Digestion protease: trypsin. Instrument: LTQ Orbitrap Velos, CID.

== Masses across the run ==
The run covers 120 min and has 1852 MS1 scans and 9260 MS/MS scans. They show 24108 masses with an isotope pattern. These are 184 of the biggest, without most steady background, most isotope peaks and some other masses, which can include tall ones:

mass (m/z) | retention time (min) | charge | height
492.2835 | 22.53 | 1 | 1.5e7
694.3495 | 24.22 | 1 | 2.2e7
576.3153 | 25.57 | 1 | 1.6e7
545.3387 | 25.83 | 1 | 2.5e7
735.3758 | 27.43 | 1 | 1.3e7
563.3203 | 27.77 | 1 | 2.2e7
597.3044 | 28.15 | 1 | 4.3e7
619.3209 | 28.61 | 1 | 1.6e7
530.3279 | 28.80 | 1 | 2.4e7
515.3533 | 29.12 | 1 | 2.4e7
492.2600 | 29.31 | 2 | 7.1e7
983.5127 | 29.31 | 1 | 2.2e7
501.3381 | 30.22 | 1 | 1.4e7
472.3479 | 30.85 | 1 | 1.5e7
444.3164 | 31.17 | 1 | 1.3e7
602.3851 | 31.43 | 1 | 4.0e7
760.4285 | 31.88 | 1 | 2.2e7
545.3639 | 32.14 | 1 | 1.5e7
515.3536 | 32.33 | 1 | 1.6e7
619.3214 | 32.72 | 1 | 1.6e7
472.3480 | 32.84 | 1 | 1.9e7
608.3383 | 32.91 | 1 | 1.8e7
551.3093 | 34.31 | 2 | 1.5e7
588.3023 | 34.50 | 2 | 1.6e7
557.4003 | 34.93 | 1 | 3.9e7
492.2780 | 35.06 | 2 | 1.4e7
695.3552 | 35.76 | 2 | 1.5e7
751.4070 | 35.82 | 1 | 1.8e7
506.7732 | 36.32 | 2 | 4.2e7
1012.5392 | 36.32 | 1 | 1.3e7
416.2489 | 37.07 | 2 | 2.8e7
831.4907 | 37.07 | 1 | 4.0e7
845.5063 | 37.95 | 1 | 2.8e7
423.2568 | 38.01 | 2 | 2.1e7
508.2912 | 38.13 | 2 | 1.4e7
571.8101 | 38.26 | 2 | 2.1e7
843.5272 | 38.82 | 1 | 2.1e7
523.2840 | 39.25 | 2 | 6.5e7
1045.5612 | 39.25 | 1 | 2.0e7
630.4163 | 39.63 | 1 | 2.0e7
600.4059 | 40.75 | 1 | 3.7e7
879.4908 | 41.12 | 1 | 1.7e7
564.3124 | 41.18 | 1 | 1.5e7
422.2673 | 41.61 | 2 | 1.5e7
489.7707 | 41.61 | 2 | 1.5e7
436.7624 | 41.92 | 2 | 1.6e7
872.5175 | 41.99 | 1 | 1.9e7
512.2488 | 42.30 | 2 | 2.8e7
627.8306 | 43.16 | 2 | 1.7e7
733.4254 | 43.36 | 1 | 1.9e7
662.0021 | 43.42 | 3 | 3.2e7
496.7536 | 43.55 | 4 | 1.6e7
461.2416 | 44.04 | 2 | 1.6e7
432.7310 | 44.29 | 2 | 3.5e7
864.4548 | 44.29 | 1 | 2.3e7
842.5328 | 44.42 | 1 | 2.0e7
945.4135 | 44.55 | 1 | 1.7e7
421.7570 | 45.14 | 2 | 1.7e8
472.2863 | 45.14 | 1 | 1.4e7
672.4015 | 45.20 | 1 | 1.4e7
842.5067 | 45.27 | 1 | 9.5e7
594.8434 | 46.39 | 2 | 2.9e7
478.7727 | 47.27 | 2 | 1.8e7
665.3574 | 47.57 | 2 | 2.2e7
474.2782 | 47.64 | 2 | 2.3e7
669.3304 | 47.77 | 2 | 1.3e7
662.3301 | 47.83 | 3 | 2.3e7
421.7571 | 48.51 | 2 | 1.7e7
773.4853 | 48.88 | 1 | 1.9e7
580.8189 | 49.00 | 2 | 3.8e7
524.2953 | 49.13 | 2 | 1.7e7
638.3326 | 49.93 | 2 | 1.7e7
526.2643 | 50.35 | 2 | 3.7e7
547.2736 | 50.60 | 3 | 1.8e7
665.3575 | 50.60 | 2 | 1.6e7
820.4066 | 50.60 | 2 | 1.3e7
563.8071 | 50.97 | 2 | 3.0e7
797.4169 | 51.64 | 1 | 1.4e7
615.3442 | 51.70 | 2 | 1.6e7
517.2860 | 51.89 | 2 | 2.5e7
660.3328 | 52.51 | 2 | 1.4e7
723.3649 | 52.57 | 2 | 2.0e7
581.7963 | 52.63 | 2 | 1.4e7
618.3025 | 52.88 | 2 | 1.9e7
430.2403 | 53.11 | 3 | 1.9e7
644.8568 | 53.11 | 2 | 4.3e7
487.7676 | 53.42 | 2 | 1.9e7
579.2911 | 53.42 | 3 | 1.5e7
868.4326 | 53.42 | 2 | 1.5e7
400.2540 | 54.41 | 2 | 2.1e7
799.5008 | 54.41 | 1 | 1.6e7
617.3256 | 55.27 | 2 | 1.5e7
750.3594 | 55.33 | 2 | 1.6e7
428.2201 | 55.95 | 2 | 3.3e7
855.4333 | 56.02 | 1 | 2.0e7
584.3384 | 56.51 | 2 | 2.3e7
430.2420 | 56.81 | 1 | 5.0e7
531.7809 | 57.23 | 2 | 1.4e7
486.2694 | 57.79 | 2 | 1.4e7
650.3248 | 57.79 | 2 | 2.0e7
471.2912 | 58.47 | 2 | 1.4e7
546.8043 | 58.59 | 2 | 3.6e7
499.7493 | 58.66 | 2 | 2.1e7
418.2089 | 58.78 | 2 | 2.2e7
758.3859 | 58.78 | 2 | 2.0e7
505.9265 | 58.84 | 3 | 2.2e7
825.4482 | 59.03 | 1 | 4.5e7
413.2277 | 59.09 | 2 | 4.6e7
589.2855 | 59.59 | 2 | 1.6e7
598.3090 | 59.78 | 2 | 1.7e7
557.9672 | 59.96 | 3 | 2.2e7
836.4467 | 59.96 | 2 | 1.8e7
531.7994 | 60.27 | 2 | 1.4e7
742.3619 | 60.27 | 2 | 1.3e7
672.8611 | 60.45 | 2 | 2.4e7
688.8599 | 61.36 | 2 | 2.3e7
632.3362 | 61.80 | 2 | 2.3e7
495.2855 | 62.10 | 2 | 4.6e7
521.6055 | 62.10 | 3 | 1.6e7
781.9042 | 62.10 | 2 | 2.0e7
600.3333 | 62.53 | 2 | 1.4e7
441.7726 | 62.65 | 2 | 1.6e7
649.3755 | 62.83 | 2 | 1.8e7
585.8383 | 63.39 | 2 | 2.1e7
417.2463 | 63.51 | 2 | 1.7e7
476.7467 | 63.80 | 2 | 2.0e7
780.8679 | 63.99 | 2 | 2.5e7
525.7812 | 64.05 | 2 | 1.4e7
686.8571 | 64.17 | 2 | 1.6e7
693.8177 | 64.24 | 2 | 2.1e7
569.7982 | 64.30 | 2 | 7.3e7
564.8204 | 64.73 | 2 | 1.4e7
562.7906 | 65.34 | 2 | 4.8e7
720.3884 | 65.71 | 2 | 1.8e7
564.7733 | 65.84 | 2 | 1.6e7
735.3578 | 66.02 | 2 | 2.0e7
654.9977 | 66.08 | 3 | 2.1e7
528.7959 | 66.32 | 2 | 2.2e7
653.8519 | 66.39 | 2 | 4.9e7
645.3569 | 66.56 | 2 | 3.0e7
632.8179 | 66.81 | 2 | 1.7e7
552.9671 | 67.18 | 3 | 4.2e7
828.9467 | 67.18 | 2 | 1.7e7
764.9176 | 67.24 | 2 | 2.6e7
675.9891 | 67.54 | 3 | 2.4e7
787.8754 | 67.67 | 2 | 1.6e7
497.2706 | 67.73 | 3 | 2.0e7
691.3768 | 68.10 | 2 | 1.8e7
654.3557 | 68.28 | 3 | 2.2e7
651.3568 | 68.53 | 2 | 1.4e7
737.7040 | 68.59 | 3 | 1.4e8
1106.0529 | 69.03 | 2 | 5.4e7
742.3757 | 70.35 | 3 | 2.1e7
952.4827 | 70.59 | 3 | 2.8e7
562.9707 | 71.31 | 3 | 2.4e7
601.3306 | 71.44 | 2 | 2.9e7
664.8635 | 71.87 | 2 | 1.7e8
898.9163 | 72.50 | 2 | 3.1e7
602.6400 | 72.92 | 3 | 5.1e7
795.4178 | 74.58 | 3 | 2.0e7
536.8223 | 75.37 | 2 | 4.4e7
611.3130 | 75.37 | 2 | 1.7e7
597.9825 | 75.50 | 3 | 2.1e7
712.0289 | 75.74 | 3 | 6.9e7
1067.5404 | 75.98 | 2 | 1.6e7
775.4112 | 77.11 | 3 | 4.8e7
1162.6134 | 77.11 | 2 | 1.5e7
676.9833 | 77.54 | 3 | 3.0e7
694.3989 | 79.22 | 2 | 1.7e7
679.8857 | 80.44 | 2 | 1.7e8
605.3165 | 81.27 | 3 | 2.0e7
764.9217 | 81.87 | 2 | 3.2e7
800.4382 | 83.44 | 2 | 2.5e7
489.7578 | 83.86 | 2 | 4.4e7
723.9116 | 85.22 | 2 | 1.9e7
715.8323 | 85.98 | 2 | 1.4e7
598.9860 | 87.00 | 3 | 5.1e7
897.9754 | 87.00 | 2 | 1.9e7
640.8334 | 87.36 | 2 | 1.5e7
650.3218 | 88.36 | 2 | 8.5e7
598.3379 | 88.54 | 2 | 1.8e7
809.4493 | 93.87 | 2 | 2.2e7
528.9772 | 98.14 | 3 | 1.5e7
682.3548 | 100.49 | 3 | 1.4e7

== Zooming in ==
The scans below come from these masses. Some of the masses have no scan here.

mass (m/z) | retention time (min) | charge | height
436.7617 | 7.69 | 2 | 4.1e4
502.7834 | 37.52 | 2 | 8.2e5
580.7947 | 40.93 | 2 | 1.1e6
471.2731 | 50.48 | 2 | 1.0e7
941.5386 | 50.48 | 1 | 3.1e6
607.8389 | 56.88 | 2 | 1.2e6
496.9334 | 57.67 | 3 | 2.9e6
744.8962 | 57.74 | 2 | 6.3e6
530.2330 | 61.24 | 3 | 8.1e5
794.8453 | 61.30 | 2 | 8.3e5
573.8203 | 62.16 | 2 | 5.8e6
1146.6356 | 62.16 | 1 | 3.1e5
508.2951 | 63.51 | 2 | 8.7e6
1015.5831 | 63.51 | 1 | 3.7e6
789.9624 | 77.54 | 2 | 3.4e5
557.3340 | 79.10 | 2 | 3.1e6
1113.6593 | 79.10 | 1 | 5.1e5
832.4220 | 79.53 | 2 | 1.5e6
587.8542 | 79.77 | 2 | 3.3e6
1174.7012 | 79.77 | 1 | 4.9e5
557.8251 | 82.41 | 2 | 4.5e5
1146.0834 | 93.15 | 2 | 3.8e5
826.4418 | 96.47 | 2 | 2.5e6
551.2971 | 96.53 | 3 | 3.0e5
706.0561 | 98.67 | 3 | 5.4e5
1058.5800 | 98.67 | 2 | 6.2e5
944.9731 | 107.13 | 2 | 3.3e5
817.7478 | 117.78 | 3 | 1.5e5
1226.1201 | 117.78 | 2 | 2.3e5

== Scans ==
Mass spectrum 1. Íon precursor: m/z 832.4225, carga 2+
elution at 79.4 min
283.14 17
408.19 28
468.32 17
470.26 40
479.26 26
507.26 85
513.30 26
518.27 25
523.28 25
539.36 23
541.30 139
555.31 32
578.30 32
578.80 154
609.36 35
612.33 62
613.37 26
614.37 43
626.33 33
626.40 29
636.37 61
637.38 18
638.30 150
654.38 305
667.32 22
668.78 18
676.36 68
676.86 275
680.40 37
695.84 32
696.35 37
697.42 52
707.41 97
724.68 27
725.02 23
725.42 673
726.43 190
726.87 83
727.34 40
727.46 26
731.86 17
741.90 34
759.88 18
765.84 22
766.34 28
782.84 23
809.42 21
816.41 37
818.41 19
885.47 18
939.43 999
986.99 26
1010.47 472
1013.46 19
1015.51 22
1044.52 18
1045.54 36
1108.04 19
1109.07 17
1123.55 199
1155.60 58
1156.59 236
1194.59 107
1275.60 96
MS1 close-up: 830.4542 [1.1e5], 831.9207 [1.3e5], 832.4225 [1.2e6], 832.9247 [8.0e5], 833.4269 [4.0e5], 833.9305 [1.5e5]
Interpreted peaks: 470.26 -> b(5)+, 513.30 -> a(6)+, 523.28 -> b(6)-H2O+, 541.30 -> b(6)+, 636.37 -> b(7)-H2O+, 654.38 -> b(7)+, 697.42 -> a(8)+, 707.41 -> b(8)-H2O+, 725.42 -> b(8)+, 727.34 -> y(7)+, 939.43 -> y(9)+, 1010.47 -> y(10)+, 1123.55 -> y(11)+, 1194.59 -> y(12)+
Peptide: VGEALALAPDSGGGFFR (confidence 0.90)

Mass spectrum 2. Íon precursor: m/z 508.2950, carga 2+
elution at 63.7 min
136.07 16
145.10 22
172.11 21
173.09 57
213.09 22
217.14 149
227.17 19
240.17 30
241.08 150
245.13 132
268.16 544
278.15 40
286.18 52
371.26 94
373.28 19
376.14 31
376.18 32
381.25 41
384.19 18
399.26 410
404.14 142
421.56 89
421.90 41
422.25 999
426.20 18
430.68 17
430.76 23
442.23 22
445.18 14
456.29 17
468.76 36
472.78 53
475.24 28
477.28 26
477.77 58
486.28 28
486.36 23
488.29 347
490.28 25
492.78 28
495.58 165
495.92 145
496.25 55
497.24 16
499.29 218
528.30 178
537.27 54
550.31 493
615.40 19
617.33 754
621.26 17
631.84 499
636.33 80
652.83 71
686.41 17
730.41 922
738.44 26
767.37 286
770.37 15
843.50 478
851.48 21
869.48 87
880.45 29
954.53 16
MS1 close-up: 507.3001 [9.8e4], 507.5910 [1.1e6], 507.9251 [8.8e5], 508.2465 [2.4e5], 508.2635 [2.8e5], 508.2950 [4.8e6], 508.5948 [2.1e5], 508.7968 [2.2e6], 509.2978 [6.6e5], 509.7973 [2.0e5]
Interpreted peaks: 145.10 -> a(2)+, 173.09 -> b(2)+, 217.14 -> internal IM-CO, 227.17 -> internal IL, 245.13 -> internal IM, 268.16 -> b(3)-H2O+, 278.15 -> y(2)+, 286.18 -> b(3)+, 371.26 -> a(4)+, 381.25 -> b(4)-H2O+, 399.26 -> b(4)+, 422.25 -> y(7)++, 472.78 -> y(8)++, 488.29 -> y(4)+, 499.29 -> precursor-H2O++, 528.30 -> b(5)+, 617.33 -> y(5)+, 730.41 -> y(6)+, 738.44 -> b(7)+, 843.50 -> y(7)+, 869.48 -> b(8)+
Peptide: ATILEPIMK (confidence 0.99)

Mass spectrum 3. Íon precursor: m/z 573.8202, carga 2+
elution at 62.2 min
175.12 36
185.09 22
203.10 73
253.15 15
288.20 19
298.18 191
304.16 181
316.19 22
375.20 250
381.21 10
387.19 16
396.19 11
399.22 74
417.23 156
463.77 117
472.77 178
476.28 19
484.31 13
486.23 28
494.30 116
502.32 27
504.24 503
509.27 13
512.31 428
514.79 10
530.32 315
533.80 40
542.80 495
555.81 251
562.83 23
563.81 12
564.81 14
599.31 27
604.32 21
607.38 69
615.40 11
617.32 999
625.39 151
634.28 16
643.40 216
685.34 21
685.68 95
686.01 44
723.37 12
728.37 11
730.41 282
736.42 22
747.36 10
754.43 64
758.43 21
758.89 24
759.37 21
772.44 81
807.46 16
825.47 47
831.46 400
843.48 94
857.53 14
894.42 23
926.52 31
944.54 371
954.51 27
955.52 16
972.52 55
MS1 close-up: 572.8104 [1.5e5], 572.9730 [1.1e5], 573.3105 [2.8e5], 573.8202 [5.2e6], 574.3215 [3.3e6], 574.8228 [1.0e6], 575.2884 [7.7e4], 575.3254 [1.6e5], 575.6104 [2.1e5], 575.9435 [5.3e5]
Interpreted peaks: 175.12 -> y(1)+, 185.09 -> b(2)-H2O+, 203.10 -> b(2)+, 298.18 -> b(3)-H2O+, 304.16 -> y(2)+, 316.19 -> b(3)+, 375.20 -> y(3)+, 399.22 -> b(4)-H2O+, 417.23 -> b(4)+, 463.77 -> y(8)-H2O++, 472.77 -> y(8)++, 486.23 -> y(4)-H2O+, 502.32 -> a(5)+, 504.24 -> y(4)+, 512.31 -> b(5)-H2O+, 530.32 -> b(5)+, 564.81 -> precursor-H2O++, 599.31 -> y(5)-H2O+, 615.40 -> a(6)+, 617.32 -> y(5)+, 625.39 -> b(6)-H2O+, 643.40 -> b(6)+, 730.41 -> y(6)+, 754.43 -> b(7)-H2O+, 772.44 -> b(7)+, 825.47 -> b(8)-H2O+, 831.46 -> y(7)+, 843.48 -> b(8)+, 926.52 -> y(8)-H2O+, 944.54 -> y(8)+, 954.51 -> b(9)-H2O+, 972.52 -> b(9)+
Peptide: TTLTILEAER (confidence 0.99)

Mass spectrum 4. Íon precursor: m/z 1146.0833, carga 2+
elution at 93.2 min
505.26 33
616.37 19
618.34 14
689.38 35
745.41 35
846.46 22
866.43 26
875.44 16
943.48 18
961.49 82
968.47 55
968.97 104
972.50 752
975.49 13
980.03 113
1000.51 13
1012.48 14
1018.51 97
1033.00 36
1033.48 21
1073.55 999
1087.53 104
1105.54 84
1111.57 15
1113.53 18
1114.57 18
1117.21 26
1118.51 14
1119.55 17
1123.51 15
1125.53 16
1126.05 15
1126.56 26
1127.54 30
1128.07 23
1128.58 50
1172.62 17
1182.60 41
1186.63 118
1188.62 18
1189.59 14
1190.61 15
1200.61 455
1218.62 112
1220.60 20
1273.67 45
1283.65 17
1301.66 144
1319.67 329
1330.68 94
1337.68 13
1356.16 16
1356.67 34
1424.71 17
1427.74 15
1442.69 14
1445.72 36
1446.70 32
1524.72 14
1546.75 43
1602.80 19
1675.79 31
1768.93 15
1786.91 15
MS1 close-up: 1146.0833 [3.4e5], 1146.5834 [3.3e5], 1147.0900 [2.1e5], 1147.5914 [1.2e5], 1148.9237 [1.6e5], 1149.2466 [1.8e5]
Interpreted peaks: 505.26 -> y(5)+, 616.37 -> b(5)+, 618.34 -> y(6)+, 689.38 -> y(7)+, 745.41 -> b(6)+, 846.46 -> b(7)+, 875.44 -> y(9)+, 943.48 -> b(8)-H2O+, 961.49 -> b(8)+, 972.50 -> y(10)+, 1018.51 -> b(9)+, 1033.00 -> y(20)++, 1073.55 -> y(11)+, 1087.53 -> b(10)-H2O+, 1105.54 -> b(10)+, 1186.63 -> y(12)+, 1200.61 -> b(11)-H2O+, 1218.62 -> b(11)+, 1273.67 -> y(13)+, 1301.66 -> b(12)-H2O+, 1319.67 -> b(12)+, 1330.68 -> y(14)+, 1445.72 -> y(15)+, 1546.75 -> y(16)+, 1602.80 -> b(15)+, 1675.79 -> y(17)+, 1786.91 -> b(17)+
Peptide: LIFEIETDGSITPGEALSEAAK (confidence 0.99)

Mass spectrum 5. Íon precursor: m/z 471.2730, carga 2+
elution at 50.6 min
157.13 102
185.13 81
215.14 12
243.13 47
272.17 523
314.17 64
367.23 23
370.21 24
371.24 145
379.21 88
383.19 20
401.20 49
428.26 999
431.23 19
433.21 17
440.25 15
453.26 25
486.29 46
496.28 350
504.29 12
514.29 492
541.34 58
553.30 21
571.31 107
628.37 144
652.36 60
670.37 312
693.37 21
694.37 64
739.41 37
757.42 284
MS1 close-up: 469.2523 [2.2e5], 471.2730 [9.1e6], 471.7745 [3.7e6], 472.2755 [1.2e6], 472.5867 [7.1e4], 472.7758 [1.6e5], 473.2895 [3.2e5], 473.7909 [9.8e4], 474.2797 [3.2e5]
Interpreted peaks: 157.13 -> a(2)+, 185.13 -> b(2)+, 215.14 -> internal IE-CO, 243.13 -> internal IE, 272.17 -> y(2)+, 314.17 -> b(3)+, 367.23 -> internal LGVP, 370.21 -> y(7)-H2O++, 371.24 -> y(3)+, 379.21 -> y(7)++, 383.19 -> b(4)-H2O+, 401.20 -> b(4)+, 428.26 -> y(4)+, 486.29 -> a(5)+, 496.28 -> b(5)-H2O+, 514.29 -> b(5)+, 541.34 -> y(5)+, 553.30 -> b(6)-H2O+, 571.31 -> b(6)+, 628.37 -> y(6)+, 652.36 -> b(7)-H2O+, 670.37 -> b(7)+, 739.41 -> y(7)-H2O+, 757.42 -> y(7)+
Peptide: AIESLGVPR (confidence 0.99)

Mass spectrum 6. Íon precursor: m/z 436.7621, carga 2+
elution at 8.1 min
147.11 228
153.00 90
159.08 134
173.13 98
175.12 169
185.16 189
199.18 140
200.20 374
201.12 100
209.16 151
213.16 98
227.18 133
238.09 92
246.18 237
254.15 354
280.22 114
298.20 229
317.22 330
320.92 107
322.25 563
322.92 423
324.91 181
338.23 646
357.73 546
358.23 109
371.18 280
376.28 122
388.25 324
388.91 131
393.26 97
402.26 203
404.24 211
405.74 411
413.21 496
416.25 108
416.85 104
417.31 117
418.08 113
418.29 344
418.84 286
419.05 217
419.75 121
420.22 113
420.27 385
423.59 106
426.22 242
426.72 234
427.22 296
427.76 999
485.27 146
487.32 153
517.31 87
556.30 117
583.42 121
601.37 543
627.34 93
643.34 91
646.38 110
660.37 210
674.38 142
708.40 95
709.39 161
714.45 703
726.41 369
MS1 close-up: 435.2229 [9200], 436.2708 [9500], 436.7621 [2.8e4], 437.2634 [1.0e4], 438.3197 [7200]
Interpreted peaks: 147.11 -> y(1)+, 159.08 -> b(2)+, 246.18 -> y(2)+, 254.15 -> b(3)-H2O+, 317.22 -> y(3)+, 357.73 -> y(7)++, 388.25 -> y(4)+, 427.76 -> precursor-H2O++, 485.27 -> b(5)+, 487.32 -> y(5)+, 556.30 -> b(6)+, 601.37 -> y(6)+, 627.34 -> b(7)+, 708.40 -> b(8)-H2O+, 709.39 -> b(8)-NH3+, 714.45 -> y(7)+, 726.41 -> b(8)+
Peptide: GTLNVAAVK (confidence 0.99)

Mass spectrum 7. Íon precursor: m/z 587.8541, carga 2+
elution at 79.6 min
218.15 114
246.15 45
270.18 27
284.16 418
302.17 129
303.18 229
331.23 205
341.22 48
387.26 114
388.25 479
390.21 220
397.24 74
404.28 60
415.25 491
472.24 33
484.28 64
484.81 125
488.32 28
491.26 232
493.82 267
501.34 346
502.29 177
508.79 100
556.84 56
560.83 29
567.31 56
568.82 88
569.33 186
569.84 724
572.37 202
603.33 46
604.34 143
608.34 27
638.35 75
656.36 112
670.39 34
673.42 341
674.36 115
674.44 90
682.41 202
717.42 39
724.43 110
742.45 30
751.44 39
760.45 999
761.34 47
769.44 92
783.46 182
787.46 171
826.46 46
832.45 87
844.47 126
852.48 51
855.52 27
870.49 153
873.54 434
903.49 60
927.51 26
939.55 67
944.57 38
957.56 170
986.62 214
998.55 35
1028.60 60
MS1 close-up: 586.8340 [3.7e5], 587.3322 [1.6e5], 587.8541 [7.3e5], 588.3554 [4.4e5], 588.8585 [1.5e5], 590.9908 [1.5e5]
Interpreted peaks: 218.15 -> y(2)+, 284.16 -> b(3)-H2O+, 302.17 -> b(3)+, 331.23 -> y(3)+, 387.26 -> a(4)+, 388.25 -> y(4)+, 397.24 -> b(4)-H2O+, 415.25 -> b(4)+, 484.28 -> b(5)-H2O+, 484.81 -> y(10)-H2O++, 493.82 -> y(10)++, 501.34 -> y(5)+, 502.29 -> b(5)+, 572.37 -> y(6)+, 603.33 -> b(6)+, 656.36 -> b(7)-H2O+, 673.42 -> y(7)+, 742.45 -> y(8)-H2O+, 760.45 -> y(8)+, 769.44 -> b(8)-H2O+, 787.46 -> b(8)+, 826.46 -> b(9)-H2O+, 844.47 -> b(9)+, 873.54 -> y(9)+, 939.55 -> b(10)-H2O+, 957.56 -> b(10)+, 986.62 -> y(10)+, 1028.60 -> b(11)+
Peptide: STLLSTAIGLAK (confidence 0.99)

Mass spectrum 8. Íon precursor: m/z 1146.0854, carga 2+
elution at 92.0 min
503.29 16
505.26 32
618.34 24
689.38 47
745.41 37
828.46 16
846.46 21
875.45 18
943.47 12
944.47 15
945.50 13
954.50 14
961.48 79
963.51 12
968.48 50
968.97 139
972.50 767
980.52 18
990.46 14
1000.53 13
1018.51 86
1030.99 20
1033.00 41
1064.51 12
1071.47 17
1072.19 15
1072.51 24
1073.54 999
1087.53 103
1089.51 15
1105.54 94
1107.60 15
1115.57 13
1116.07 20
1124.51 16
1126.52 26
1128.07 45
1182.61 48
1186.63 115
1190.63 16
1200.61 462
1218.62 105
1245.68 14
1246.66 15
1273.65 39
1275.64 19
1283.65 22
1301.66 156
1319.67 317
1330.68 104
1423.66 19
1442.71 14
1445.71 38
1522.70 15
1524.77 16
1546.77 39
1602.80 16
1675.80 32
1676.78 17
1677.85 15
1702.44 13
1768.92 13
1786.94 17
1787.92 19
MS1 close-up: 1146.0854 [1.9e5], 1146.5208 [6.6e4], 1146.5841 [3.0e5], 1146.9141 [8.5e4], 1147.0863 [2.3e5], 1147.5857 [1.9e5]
The same precursor as scan 4. Recurring here: that scan's y(11)+, y(12)+, y(13)+, y(14)+, y(15)+, y(16)+, y(17)+ and y(20)++.
Interpreted peaks: 503.29 -> b(4)+, 505.26 -> y(5)+, 618.34 -> y(6)+, 689.38 -> y(7)+, 745.41 -> b(6)+, 828.46 -> b(7)-H2O+, 846.46 -> b(7)+, 875.45 -> y(9)+, 943.47 -> b(8)-H2O+, 954.50 -> y(10)-H2O+, 961.48 -> b(8)+, 972.50 -> y(10)+, 1018.51 -> b(9)+, 1033.00 -> y(20)++, 1073.54 -> y(11)+, 1087.53 -> b(10)-H2O+, 1105.54 -> b(10)+, 1186.63 -> y(12)+, 1190.63 -> a(11)+, 1200.61 -> b(11)-H2O+, 1218.62 -> b(11)+, 1273.65 -> y(13)+, 1301.66 -> b(12)-H2O+, 1319.67 -> b(12)+, 1330.68 -> y(14)+, 1445.71 -> y(15)+, 1546.77 -> y(16)+, 1602.80 -> b(15)+, 1675.80 -> y(17)+
Peptide: LIFEIETDGSITPGEALSEAAK (confidence 0.99)

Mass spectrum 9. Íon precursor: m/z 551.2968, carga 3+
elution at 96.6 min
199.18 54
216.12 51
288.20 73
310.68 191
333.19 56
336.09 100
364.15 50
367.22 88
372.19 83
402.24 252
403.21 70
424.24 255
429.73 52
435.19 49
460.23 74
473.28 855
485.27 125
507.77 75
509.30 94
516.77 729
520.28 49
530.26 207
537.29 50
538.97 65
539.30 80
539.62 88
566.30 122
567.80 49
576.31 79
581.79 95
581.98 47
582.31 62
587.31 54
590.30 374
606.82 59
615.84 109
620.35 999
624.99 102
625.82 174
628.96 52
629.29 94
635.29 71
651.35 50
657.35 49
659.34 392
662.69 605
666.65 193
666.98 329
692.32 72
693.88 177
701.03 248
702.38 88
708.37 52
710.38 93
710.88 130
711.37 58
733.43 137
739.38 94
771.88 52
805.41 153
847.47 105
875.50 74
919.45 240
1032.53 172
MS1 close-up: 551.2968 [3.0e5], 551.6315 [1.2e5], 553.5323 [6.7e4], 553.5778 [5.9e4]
Interpreted peaks: 288.20 -> y(2)+, 310.68 -> y(5)++, 364.15 -> b(3)+, 367.22 -> y(6)++, 372.19 -> internal SGIN, 402.24 -> y(3)+, 424.24 -> y(7)++, 435.19 -> b(4)+, 473.28 -> y(4)+, 509.30 -> y(9)++, 530.26 -> b(5)-H2O+, 620.35 -> y(5)+, 692.32 -> b(7)+, 702.38 -> y(13)++, 733.43 -> y(6)+, 805.41 -> b(8)+, 847.47 -> y(7)+, 919.45 -> b(9)+, 1032.53 -> b(10)+
Peptide: FTDALSGINLFANIR (confidence 0.99)

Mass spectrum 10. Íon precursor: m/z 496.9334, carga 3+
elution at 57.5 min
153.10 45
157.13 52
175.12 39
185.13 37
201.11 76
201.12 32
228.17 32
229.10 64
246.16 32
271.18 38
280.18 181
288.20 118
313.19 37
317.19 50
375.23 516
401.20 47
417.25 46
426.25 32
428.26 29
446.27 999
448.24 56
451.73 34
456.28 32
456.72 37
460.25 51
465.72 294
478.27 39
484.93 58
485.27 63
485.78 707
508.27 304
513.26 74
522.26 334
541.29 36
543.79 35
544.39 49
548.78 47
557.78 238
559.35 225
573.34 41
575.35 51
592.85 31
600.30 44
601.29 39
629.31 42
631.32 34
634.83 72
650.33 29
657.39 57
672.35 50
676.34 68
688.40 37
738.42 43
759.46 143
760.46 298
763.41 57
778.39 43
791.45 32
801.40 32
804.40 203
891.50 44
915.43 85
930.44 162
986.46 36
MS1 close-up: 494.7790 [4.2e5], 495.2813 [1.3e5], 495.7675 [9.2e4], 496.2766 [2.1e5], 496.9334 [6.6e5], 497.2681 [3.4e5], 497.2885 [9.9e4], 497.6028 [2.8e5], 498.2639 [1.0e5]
Interpreted peaks: 157.13 -> internal IA-CO, 175.12 -> y(1)+, 185.13 -> internal IA, 201.12 -> internal SL, 228.17 -> b(2)+, 271.18 -> y(2)-NH3+, 280.18 -> y(5)++, 288.20 -> y(2)+, 375.23 -> y(3)+, 401.20 -> b(7)++, 428.26 -> y(4)-H2O+, 446.27 -> y(4)+, 456.28 -> b(4)+, 456.72 -> b(8)-H2O++, 465.72 -> b(8)++, 513.26 -> b(9)-H2O++, 522.26 -> b(9)++, 548.78 -> b(10)-H2O++, 557.78 -> b(10)++, 559.35 -> y(5)+, 601.29 -> b(11)++, 688.40 -> y(6)+, 801.40 -> b(7)+, 930.44 -> b(8)+
Peptide: VKDLTDEEIASLR (confidence 0.99)

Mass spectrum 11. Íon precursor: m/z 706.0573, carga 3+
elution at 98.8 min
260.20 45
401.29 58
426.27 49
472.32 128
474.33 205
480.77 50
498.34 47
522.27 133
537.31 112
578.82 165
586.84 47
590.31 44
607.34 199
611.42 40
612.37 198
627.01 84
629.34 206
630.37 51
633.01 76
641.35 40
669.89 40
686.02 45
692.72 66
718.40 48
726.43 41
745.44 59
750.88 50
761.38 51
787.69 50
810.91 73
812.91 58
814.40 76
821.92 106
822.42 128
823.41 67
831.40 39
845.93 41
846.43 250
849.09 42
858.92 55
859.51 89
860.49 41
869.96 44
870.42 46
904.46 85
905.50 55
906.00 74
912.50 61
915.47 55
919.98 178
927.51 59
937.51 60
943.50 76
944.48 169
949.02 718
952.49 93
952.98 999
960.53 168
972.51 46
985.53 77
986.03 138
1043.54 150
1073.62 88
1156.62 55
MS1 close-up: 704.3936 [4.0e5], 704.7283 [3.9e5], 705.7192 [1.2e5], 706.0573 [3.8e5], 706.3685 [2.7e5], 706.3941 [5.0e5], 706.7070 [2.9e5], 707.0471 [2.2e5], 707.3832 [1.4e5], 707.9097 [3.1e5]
Interpreted peaks: 260.20 -> y(2)+, 474.33 -> y(4)+, 480.77 -> y(9)++, 537.31 -> y(10)++, 586.84 -> y(11)++, 745.44 -> y(7)+, 927.51 -> y(18)-H2O++, 943.50 -> y(9)-NH3+, 944.48 -> b(9)+, 960.53 -> y(9)+, 1043.54 -> b(10)+, 1073.62 -> y(10)+, 1156.62 -> b(11)+
Peptide: MLVDSLGDIVITNDGVTILK (confidence 0.90)

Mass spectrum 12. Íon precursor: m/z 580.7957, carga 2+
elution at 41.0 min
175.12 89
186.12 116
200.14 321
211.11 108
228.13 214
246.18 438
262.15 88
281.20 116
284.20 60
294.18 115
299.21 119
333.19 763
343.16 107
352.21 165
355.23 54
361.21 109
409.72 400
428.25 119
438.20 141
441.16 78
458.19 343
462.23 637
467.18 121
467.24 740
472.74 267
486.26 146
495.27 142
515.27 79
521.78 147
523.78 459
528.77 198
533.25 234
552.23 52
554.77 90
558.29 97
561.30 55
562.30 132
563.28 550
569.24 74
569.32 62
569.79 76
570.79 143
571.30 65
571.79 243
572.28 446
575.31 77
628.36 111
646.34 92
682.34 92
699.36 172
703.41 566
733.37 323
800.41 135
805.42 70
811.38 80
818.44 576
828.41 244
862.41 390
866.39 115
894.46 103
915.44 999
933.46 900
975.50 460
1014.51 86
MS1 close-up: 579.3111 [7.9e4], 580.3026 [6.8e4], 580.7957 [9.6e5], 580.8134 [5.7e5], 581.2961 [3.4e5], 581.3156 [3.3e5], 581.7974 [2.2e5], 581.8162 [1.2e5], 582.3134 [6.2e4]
Interpreted peaks: 175.12 -> y(1)+, 200.14 -> a(2)+, 211.11 -> b(2)-NH3+, 228.13 -> b(2)+, 333.19 -> y(3)+, 343.16 -> b(3)+, 352.21 -> y(6)++, 409.72 -> y(7)++, 441.16 -> b(4)-NH3+, 458.19 -> b(4)+, 462.23 -> y(4)+, 467.24 -> y(8)++, 523.78 -> y(9)++, 558.29 -> y(5)-NH3+, 571.79 -> precursor-H2O++, 572.28 -> precursor-NH3++, 575.31 -> y(5)+, 682.34 -> b(6)-NH3+, 699.36 -> b(6)+, 703.41 -> y(6)+, 800.41 -> a(7)+, 811.38 -> b(7)-NH3+, 818.44 -> y(7)+, 828.41 -> b(7)+, 915.44 -> b(8)+, 933.46 -> y(8)+
Peptide: NLDDKLQ(deam)SAR (confidence 0.99)

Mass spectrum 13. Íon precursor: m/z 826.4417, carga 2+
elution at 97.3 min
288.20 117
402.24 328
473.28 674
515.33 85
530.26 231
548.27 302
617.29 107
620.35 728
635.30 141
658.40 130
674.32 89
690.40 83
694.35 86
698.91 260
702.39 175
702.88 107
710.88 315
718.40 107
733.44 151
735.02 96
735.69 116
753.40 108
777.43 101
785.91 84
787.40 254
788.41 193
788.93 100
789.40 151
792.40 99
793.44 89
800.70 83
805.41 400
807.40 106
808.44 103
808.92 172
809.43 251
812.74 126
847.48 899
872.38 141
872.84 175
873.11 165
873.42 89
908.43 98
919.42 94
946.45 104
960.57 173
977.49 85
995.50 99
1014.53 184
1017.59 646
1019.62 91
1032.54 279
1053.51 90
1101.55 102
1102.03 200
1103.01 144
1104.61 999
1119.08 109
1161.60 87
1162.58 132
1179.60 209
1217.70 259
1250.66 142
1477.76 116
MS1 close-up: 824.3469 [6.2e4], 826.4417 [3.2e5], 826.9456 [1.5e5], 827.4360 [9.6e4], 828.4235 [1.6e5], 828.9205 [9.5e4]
The same neutral mass as scan 9, in a different charge state. Recurring here: that scan's b(10)+, y(2)+, y(3)+, y(4)+, y(5)+, y(6)+, y(7)+ and y(13)++.
Interpreted peaks: 288.20 -> y(2)+, 402.24 -> y(3)+, 473.28 -> y(4)+, 530.26 -> b(5)-H2O+, 548.27 -> b(5)+, 617.29 -> b(6)-H2O+, 620.35 -> y(5)+, 635.30 -> b(6)+, 674.32 -> b(7)-H2O+, 702.39 -> y(13)++, 733.44 -> y(6)+, 787.40 -> b(8)-H2O+, 805.41 -> b(8)+, 847.48 -> y(7)+, 960.57 -> y(8)+, 1014.53 -> b(10)-H2O+, 1017.59 -> y(9)+, 1032.54 -> b(10)+, 1104.61 -> y(10)+, 1161.60 -> b(11)-H2O+, 1162.58 -> b(11)-NH3+, 1179.60 -> b(11)+, 1217.70 -> y(11)+, 1250.66 -> b(12)+, 1477.76 -> b(14)+
Peptide: FTDALSGINLFANIR (confidence 0.99)

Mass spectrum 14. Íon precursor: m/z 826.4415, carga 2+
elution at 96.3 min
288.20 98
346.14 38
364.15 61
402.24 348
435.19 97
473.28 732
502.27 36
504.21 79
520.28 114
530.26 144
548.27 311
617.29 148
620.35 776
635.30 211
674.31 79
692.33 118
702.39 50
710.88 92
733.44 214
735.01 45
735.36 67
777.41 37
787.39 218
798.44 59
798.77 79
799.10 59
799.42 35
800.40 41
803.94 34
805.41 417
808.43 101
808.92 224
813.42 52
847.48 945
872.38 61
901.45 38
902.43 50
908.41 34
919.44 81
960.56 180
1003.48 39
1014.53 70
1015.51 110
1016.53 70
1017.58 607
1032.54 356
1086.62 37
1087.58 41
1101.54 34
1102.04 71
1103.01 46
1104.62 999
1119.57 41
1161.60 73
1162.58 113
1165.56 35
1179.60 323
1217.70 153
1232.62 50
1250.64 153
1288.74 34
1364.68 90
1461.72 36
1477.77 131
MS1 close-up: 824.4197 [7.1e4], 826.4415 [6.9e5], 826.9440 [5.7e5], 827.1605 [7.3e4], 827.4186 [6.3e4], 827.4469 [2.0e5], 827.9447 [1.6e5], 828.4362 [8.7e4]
Same neutral mass as scan 9, at another charge and at about the same time. The peaks in common include that scan's b(10)+, y(2)+, y(3)+, y(4)+, y(5)+, y(6)+, y(7)+ and y(13)++.
Interpreted peaks: 288.20 -> y(2)+, 346.14 -> b(3)-H2O+, 364.15 -> b(3)+, 402.24 -> y(3)+, 435.19 -> b(4)+, 473.28 -> y(4)+, 520.28 -> a(5)+, 530.26 -> b(5)-H2O+, 548.27 -> b(5)+, 617.29 -> b(6)-H2O+, 620.35 -> y(5)+, 635.30 -> b(6)+, 674.31 -> b(7)-H2O+, 692.33 -> b(7)+, 702.39 -> y(13)++, 733.44 -> y(6)+, 777.41 -> a(8)+, 787.39 -> b(8)-H2O+, 805.41 -> b(8)+, 847.48 -> y(7)+, 902.43 -> b(9)-NH3+, 919.44 -> b(9)+, 960.56 -> y(8)+, 1014.53 -> b(10)-H2O+, 1015.51 -> b(10)-NH3+, 1017.58 -> y(9)+, 1032.54 -> b(10)+, 1087.58 -> y(10)-NH3+, 1104.62 -> y(10)+, 1161.60 -> b(11)-H2O+, 1162.58 -> b(11)-NH3+, 1179.60 -> b(11)+, 1217.70 -> y(11)+, 1232.62 -> b(12)-H2O+, 1250.64 -> b(12)+, 1288.74 -> y(12)+, 1364.68 -> b(13)+, 1477.77 -> b(14)+
Peptide: FTDALSGINLFANIR (confidence 0.99)

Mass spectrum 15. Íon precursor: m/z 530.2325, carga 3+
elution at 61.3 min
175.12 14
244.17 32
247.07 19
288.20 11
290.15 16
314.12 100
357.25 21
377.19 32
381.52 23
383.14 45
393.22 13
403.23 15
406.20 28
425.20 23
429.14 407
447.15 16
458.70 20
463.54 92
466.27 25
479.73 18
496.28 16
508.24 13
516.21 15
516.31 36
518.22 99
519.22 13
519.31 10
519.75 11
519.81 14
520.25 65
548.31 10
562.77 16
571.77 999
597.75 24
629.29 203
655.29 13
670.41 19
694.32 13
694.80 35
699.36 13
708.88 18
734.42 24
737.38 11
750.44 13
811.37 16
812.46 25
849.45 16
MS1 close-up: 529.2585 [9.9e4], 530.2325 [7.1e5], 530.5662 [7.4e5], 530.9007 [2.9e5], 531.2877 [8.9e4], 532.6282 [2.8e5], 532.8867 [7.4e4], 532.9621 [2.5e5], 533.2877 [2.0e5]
Interpreted peaks: 175.12 -> y(1)+, 247.07 -> internal MD, 314.12 -> b(3)-H2O+, 377.19 -> y(3)+, 406.20 -> y(6)++, 429.14 -> b(4)-H2O+, 447.15 -> b(4)+, 458.70 -> b(8)-H2O++, 463.54 -> y(11)+++, 479.73 -> y(7)++, 516.21 -> b(9)-H2O++, 562.77 -> y(9)-H2O++, 571.77 -> y(9)++, 597.75 -> b(10)-H2O++, 629.29 -> y(10)++, 655.29 -> y(5)+, 694.80 -> y(11)++
Peptide: EAMDPSFRDYMAR (confidence 0.99)

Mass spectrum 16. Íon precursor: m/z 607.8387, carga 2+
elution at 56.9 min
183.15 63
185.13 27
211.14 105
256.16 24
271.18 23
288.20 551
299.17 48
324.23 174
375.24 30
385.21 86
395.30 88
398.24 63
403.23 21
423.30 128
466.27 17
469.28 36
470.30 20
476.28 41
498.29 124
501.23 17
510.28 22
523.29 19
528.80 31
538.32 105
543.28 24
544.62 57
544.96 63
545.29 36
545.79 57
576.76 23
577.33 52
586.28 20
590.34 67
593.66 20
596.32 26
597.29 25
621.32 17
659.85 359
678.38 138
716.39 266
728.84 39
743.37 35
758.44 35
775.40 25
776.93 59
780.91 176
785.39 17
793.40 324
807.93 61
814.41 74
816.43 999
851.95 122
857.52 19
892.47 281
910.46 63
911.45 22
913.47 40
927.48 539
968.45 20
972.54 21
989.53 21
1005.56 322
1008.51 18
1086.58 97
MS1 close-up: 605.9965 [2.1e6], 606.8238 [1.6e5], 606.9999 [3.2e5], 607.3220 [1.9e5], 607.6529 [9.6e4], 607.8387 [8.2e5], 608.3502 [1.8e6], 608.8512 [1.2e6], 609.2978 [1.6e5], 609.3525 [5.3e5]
Interpreted peaks: 271.18 -> y(2)-NH3+, 288.20 -> y(2)+, 403.23 -> y(3)+, 586.28 -> b(5)+, 758.44 -> y(6)+, 910.46 -> b(8)-NH3+, 927.48 -> b(8)+, 972.54 -> y(8)+, 1086.58 -> y(9)+
Peptide: KNN(deam)VQ(deam)IIDIR (confidence 0.80) or KN(deam)NVQ(deam)IIDIR (confidence 0.20)
The fragments leave the site open.

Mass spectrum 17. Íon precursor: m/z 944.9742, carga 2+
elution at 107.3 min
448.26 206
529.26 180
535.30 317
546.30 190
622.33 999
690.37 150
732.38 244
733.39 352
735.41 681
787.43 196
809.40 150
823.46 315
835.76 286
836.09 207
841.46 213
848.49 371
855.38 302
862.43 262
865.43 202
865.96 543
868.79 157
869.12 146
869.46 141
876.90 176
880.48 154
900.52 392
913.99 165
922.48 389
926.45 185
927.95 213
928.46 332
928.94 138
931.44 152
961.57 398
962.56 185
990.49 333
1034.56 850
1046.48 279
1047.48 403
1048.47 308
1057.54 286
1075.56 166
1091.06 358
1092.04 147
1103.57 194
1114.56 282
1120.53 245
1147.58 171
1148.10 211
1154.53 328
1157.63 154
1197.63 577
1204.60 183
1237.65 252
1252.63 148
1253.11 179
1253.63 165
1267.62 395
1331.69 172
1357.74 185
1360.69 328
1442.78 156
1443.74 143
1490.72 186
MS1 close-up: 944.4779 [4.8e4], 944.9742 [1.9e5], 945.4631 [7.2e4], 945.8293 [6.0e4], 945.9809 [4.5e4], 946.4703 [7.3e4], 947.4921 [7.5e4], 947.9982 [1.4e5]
Interpreted peaks: 529.26 -> b(5)+, 535.30 -> y(4)+, 622.33 -> y(5)+, 735.41 -> y(6)+, 809.40 -> y(13)++, 848.49 -> y(7)+, 855.38 -> b(7)+, 1034.56 -> y(9)+, 1154.53 -> b(10)+, 1197.63 -> y(10)+, 1267.62 -> b(11)+, 1360.69 -> y(11)+
Peptide: TGLQEYYGEILSNVFR (confidence 0.99)

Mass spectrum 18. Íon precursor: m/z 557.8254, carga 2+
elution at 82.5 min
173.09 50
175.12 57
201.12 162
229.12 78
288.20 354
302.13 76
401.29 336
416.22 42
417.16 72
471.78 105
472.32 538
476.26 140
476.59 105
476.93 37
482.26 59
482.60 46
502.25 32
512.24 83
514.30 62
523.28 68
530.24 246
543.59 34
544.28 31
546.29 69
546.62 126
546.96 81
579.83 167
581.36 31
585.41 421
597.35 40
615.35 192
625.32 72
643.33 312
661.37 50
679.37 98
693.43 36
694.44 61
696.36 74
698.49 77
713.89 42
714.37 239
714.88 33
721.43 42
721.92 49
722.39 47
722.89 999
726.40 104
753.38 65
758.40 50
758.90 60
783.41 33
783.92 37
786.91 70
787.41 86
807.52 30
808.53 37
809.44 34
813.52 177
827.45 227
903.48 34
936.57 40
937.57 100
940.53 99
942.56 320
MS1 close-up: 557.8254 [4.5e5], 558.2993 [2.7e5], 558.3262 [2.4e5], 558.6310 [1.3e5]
Interpreted peaks: 173.09 -> b(2)+, 175.12 -> y(1)+, 201.12 -> internal DL-CO, 229.12 -> internal DL, 288.20 -> y(2)+, 302.13 -> b(3)+, 401.29 -> y(3)+, 417.16 -> b(4)+, 471.78 -> y(8)++, 472.32 -> y(4)+, 502.25 -> a(5)+, 512.24 -> b(5)-H2O+, 530.24 -> b(5)+, 585.41 -> y(5)+, 625.32 -> b(6)-H2O+, 643.33 -> b(6)+, 696.36 -> b(7)-H2O+, 698.49 -> y(6)+, 714.37 -> b(7)+, 809.44 -> b(8)-H2O+, 813.52 -> y(7)+, 827.45 -> b(8)+, 940.53 -> b(9)+, 942.56 -> y(8)+
Peptide: TAQ(deam)DLLAIIR (confidence 0.99)

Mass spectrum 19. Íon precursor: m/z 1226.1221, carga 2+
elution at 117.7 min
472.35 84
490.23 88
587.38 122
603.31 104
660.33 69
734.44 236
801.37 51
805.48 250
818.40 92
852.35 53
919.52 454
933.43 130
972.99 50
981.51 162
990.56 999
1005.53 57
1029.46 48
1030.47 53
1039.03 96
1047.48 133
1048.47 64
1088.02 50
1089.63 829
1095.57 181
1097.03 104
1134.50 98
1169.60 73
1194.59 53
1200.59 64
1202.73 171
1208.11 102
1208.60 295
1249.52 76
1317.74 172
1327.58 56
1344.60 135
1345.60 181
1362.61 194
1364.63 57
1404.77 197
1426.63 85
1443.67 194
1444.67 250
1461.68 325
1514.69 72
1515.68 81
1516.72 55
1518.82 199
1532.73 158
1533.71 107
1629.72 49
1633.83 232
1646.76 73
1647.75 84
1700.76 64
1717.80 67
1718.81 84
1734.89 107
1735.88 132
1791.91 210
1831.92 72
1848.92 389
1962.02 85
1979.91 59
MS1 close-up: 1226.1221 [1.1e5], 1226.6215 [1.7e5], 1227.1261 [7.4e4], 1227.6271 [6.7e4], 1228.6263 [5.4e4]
Interpreted peaks: 472.35 -> y(4)+, 490.23 -> b(4)+, 587.38 -> y(5)+, 603.31 -> b(5)+, 660.33 -> b(6)+, 734.44 -> y(6)+, 801.37 -> b(8)-NH3+, 805.48 -> y(7)+, 818.40 -> b(8)+, 919.52 -> y(8)+, 933.43 -> b(9)+, 972.99 -> y(19)-NH3++, 981.51 -> y(19)++, 990.56 -> y(9)+, 1029.46 -> b(10)-H2O+, 1030.47 -> b(10)-H2O+ isotope, 1039.03 -> y(20)++, 1047.48 -> b(10)+, 1089.63 -> y(10)+, 1095.57 -> y(21)++, 1134.50 -> b(11)+, 1202.73 -> y(11)+, 1249.52 -> b(12)+, 1317.74 -> y(12)+, 1344.60 -> b(13)-H2O+, 1345.60 -> b(13)-NH3+, 1362.61 -> b(13)+, 1404.77 -> y(13)+, 1443.67 -> b(14)-H2O+, 1444.67 -> b(14)-NH3+, 1461.68 -> b(14)+, 1514.69 -> b(15)-H2O+, 1515.68 -> b(15)-NH3+, 1518.82 -> y(14)+, 1532.73 -> b(15)+, 1629.72 -> b(16)-NH3+, 1633.83 -> y(15)+, 1646.76 -> b(16)+, 1647.75 -> b(16)+ isotope, 1700.76 -> b(17)-NH3+, 1717.80 -> b(17)+, 1718.81 -> b(17)+ isotope, 1734.89 -> y(16)+, 1791.91 -> y(17)+, 1831.92 -> y(18)-NH3+, 1848.92 -> y(18)+, 1962.02 -> y(19)+, 1979.91 -> b(19)+
Peptide: NFLDLGGTDNSDIVANAFDLVLK (confidence 0.99)

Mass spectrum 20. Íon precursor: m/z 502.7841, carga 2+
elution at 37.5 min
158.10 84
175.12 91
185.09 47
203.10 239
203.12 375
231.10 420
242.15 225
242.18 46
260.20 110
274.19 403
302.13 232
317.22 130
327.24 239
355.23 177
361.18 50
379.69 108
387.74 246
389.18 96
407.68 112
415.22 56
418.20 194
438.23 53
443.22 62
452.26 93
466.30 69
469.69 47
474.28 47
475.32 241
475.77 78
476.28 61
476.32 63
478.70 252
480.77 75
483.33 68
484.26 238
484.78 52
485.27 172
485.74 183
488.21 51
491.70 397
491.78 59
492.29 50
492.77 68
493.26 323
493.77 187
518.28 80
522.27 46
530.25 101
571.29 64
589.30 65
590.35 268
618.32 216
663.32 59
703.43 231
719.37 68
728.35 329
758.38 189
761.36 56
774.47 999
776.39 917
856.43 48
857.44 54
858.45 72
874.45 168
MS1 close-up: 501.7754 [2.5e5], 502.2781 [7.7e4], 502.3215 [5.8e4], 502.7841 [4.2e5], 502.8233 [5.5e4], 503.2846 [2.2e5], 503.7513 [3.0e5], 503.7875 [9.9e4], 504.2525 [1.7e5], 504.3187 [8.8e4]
Interpreted peaks: 203.10 -> a(2)+, 231.10 -> b(2)+, 302.13 -> b(3)+, 387.74 -> y(7)++, 415.22 -> b(4)+, 452.26 -> y(8)++, 475.32 -> y(4)+, 530.25 -> b(5)+, 590.35 -> y(5)+, 703.43 -> y(6)+, 774.47 -> y(7)+, 858.45 -> b(8)+
Peptide: TEALDSLKK (confidence 0.95)

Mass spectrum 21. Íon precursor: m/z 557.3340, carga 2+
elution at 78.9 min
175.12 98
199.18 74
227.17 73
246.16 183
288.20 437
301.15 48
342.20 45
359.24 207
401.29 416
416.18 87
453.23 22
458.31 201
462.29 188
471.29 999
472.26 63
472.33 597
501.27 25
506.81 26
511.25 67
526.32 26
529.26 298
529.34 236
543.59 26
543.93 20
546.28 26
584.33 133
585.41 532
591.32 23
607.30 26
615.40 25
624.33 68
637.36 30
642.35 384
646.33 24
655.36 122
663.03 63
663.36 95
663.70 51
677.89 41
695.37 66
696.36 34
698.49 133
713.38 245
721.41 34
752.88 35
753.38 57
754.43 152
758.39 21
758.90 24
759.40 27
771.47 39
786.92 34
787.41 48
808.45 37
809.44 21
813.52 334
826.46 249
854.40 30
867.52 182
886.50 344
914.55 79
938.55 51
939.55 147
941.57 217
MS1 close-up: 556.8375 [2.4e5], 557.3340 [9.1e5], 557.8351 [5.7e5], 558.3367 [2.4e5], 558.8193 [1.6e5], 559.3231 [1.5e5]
Compared with scan 18, the neutral mass is about 0.98 Da lighter. Shared peaks include that scan's y(1)+, y(2)+, y(3)+, y(4)+, y(5)+, y(6)+ and y(7)+. Shifted by that mass: that scan's b(3)+ to 301.15, b(4)+ to 416.18, b(5)+ to 529.26, b(6)+ to 642.35, b(7)+ to 713.38.
Interpreted peaks: 175.12 -> y(1)+, 199.18 -> internal LL-CO, 227.17 -> internal LL, 288.20 -> y(2)+, 301.15 -> b(3)+, 342.20 -> internal DLL, 401.29 -> y(3)+, 416.18 -> b(4)+, 462.29 -> y(8)-H2O++, 471.29 -> y(8)++, 472.33 -> y(4)+, 501.27 -> a(5)+, 506.81 -> y(9)++, 511.25 -> b(5)-H2O+, 529.26 -> b(5)+, 585.41 -> y(5)+, 624.33 -> b(6)-H2O+, 642.35 -> b(6)+, 695.37 -> b(7)-H2O+, 698.49 -> y(6)+, 713.38 -> b(7)+, 808.45 -> b(8)-H2O+, 809.44 -> b(8)-NH3+, 813.52 -> y(7)+, 826.46 -> b(8)+, 939.55 -> b(9)+, 941.57 -> y(8)+
Peptide: TAQDLLAIIR (confidence 0.99)

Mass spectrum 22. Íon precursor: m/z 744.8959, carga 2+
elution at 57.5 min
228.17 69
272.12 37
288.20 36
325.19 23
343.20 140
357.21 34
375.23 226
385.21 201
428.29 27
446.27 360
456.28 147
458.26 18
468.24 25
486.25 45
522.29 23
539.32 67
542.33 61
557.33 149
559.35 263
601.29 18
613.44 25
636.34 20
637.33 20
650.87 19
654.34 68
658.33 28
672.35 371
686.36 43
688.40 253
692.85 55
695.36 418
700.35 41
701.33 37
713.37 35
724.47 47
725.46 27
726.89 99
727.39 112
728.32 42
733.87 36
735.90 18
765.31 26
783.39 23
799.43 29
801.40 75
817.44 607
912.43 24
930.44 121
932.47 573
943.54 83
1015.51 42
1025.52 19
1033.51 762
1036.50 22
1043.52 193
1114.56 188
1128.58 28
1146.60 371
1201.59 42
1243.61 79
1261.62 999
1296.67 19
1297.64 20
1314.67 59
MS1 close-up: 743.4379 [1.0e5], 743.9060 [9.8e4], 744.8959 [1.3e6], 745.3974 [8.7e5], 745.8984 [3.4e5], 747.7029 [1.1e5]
Same neutral mass as scan 10, at another charge and at about the same time. The peaks in common include scan 10's b(4)+, b(7)+, b(8)+, y(2)+, y(3)+, y(4)+, y(5)+ and y(6)+.
Interpreted peaks: 228.17 -> b(2)+, 288.20 -> y(2)+, 325.19 -> b(3)-H2O+, 343.20 -> b(3)+, 357.21 -> internal KDL, 375.23 -> y(3)+, 446.27 -> y(4)+, 456.28 -> b(4)+, 458.26 -> internal KDLT, 539.32 -> b(5)-H2O+, 542.33 -> y(5)-NH3+, 557.33 -> b(5)+, 559.35 -> y(5)+, 654.34 -> b(6)-H2O+, 672.35 -> b(6)+, 686.36 -> y(12)-H2O++, 688.40 -> y(6)+, 695.36 -> y(12)++, 783.39 -> b(7)-H2O+, 799.43 -> y(7)-H2O+, 801.40 -> b(7)+, 817.44 -> y(7)+, 912.43 -> b(8)-H2O+, 930.44 -> b(8)+, 932.47 -> y(8)+, 1015.51 -> y(9)-H2O+, 1025.52 -> b(9)-H2O+, 1033.51 -> y(9)+, 1043.52 -> b(9)+, 1114.56 -> b(10)+, 1128.58 -> y(10)-H2O+, 1146.60 -> y(10)+, 1201.59 -> b(11)+, 1243.61 -> y(11)-H2O+, 1261.62 -> y(11)+, 1296.67 -> b(12)-H2O+, 1297.64 -> b(12)-NH3+, 1314.67 -> b(12)+
Peptide: VKDLTDEEIASLR (confidence 0.99)

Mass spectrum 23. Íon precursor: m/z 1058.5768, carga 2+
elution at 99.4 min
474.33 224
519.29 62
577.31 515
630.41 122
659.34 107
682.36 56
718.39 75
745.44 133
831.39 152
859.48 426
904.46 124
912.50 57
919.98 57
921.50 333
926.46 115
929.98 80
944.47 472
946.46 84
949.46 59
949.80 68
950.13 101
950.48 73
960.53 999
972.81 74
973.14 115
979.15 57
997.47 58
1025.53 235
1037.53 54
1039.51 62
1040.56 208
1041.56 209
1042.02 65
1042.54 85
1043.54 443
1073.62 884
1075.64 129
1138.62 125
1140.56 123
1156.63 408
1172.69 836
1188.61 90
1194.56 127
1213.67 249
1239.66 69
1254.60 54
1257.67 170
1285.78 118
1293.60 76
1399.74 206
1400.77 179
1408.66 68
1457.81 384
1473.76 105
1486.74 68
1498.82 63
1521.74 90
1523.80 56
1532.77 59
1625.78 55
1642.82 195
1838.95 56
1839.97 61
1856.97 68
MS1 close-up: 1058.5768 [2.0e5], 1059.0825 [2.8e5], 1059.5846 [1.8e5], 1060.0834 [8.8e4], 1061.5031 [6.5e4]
Same neutral mass as scan 11, at another charge. Recurring here: scan 11's b(9)+, b(10)+, b(11)+, y(4)+, y(7)+, y(9)+ and y(10)+.
Interpreted peaks: 474.33 -> y(4)+, 630.41 -> y(6)+, 659.34 -> b(6)+, 745.44 -> y(7)+, 831.39 -> b(8)+, 859.48 -> y(8)+, 926.46 -> b(9)-H2O+, 944.47 -> b(9)+, 960.53 -> y(9)+, 1025.53 -> b(10)-H2O+, 1043.54 -> b(10)+, 1073.62 -> y(10)+, 1138.62 -> b(11)-H2O+, 1156.63 -> b(11)+, 1172.69 -> y(11)+, 1239.66 -> b(12)-H2O+, 1257.67 -> b(12)+, 1285.78 -> y(12)+, 1457.81 -> y(14)+, 1486.74 -> b(14)+, 1642.82 -> b(16)+, 1838.95 -> b(18)-H2O+, 1856.97 -> b(18)+
Peptide: MLVDSLGDIVITNDGVTILK (confidence 0.99)

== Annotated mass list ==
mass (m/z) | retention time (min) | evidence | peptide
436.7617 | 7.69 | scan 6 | GTLNVAAVK
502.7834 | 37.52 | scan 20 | TEALDSLKK
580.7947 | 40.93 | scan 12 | NLDDKLQ(deam)SAR
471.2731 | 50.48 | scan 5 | AIESLGVPR
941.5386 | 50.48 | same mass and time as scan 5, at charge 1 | AIESLGVPR
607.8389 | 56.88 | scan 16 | KNN(deam)VQ(deam)IIDIR (site uncertain)
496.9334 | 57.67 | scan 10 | VKDLTDEEIASLR
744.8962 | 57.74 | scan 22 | VKDLTDEEIASLR
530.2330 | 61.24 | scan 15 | EAMDPSFRDYMAR
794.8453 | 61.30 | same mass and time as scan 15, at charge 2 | EAMDPSFRDYMAR
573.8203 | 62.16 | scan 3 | TTLTILEAER
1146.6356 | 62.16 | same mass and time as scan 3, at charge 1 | TTLTILEAER
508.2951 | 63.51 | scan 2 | ATILEPIMK
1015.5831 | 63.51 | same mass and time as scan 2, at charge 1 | ATILEPIMK
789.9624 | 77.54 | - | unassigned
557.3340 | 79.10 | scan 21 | TAQDLLAIIR
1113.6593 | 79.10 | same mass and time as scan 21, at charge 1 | TAQDLLAIIR
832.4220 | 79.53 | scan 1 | VGEALALAPDSGGGFFR
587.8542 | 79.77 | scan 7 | STLLSTAIGLAK
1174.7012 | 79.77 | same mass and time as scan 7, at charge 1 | STLLSTAIGLAK
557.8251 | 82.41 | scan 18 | TAQ(deam)DLLAIIR
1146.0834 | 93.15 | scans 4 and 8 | LIFEIETDGSITPGEALSEAAK
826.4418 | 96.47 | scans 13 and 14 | FTDALSGINLFANIR
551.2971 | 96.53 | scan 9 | FTDALSGINLFANIR
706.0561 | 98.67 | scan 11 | MLVDSLGDIVITNDGVTILK
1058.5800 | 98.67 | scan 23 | MLVDSLGDIVITNDGVTILK
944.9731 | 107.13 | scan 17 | TGLQEYYGEILSNVFR
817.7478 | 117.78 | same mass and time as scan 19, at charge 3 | NFLDLGGTDNSDIVANAFDLVLK
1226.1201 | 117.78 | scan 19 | NFLDLGGTDNSDIVANAFDLVLK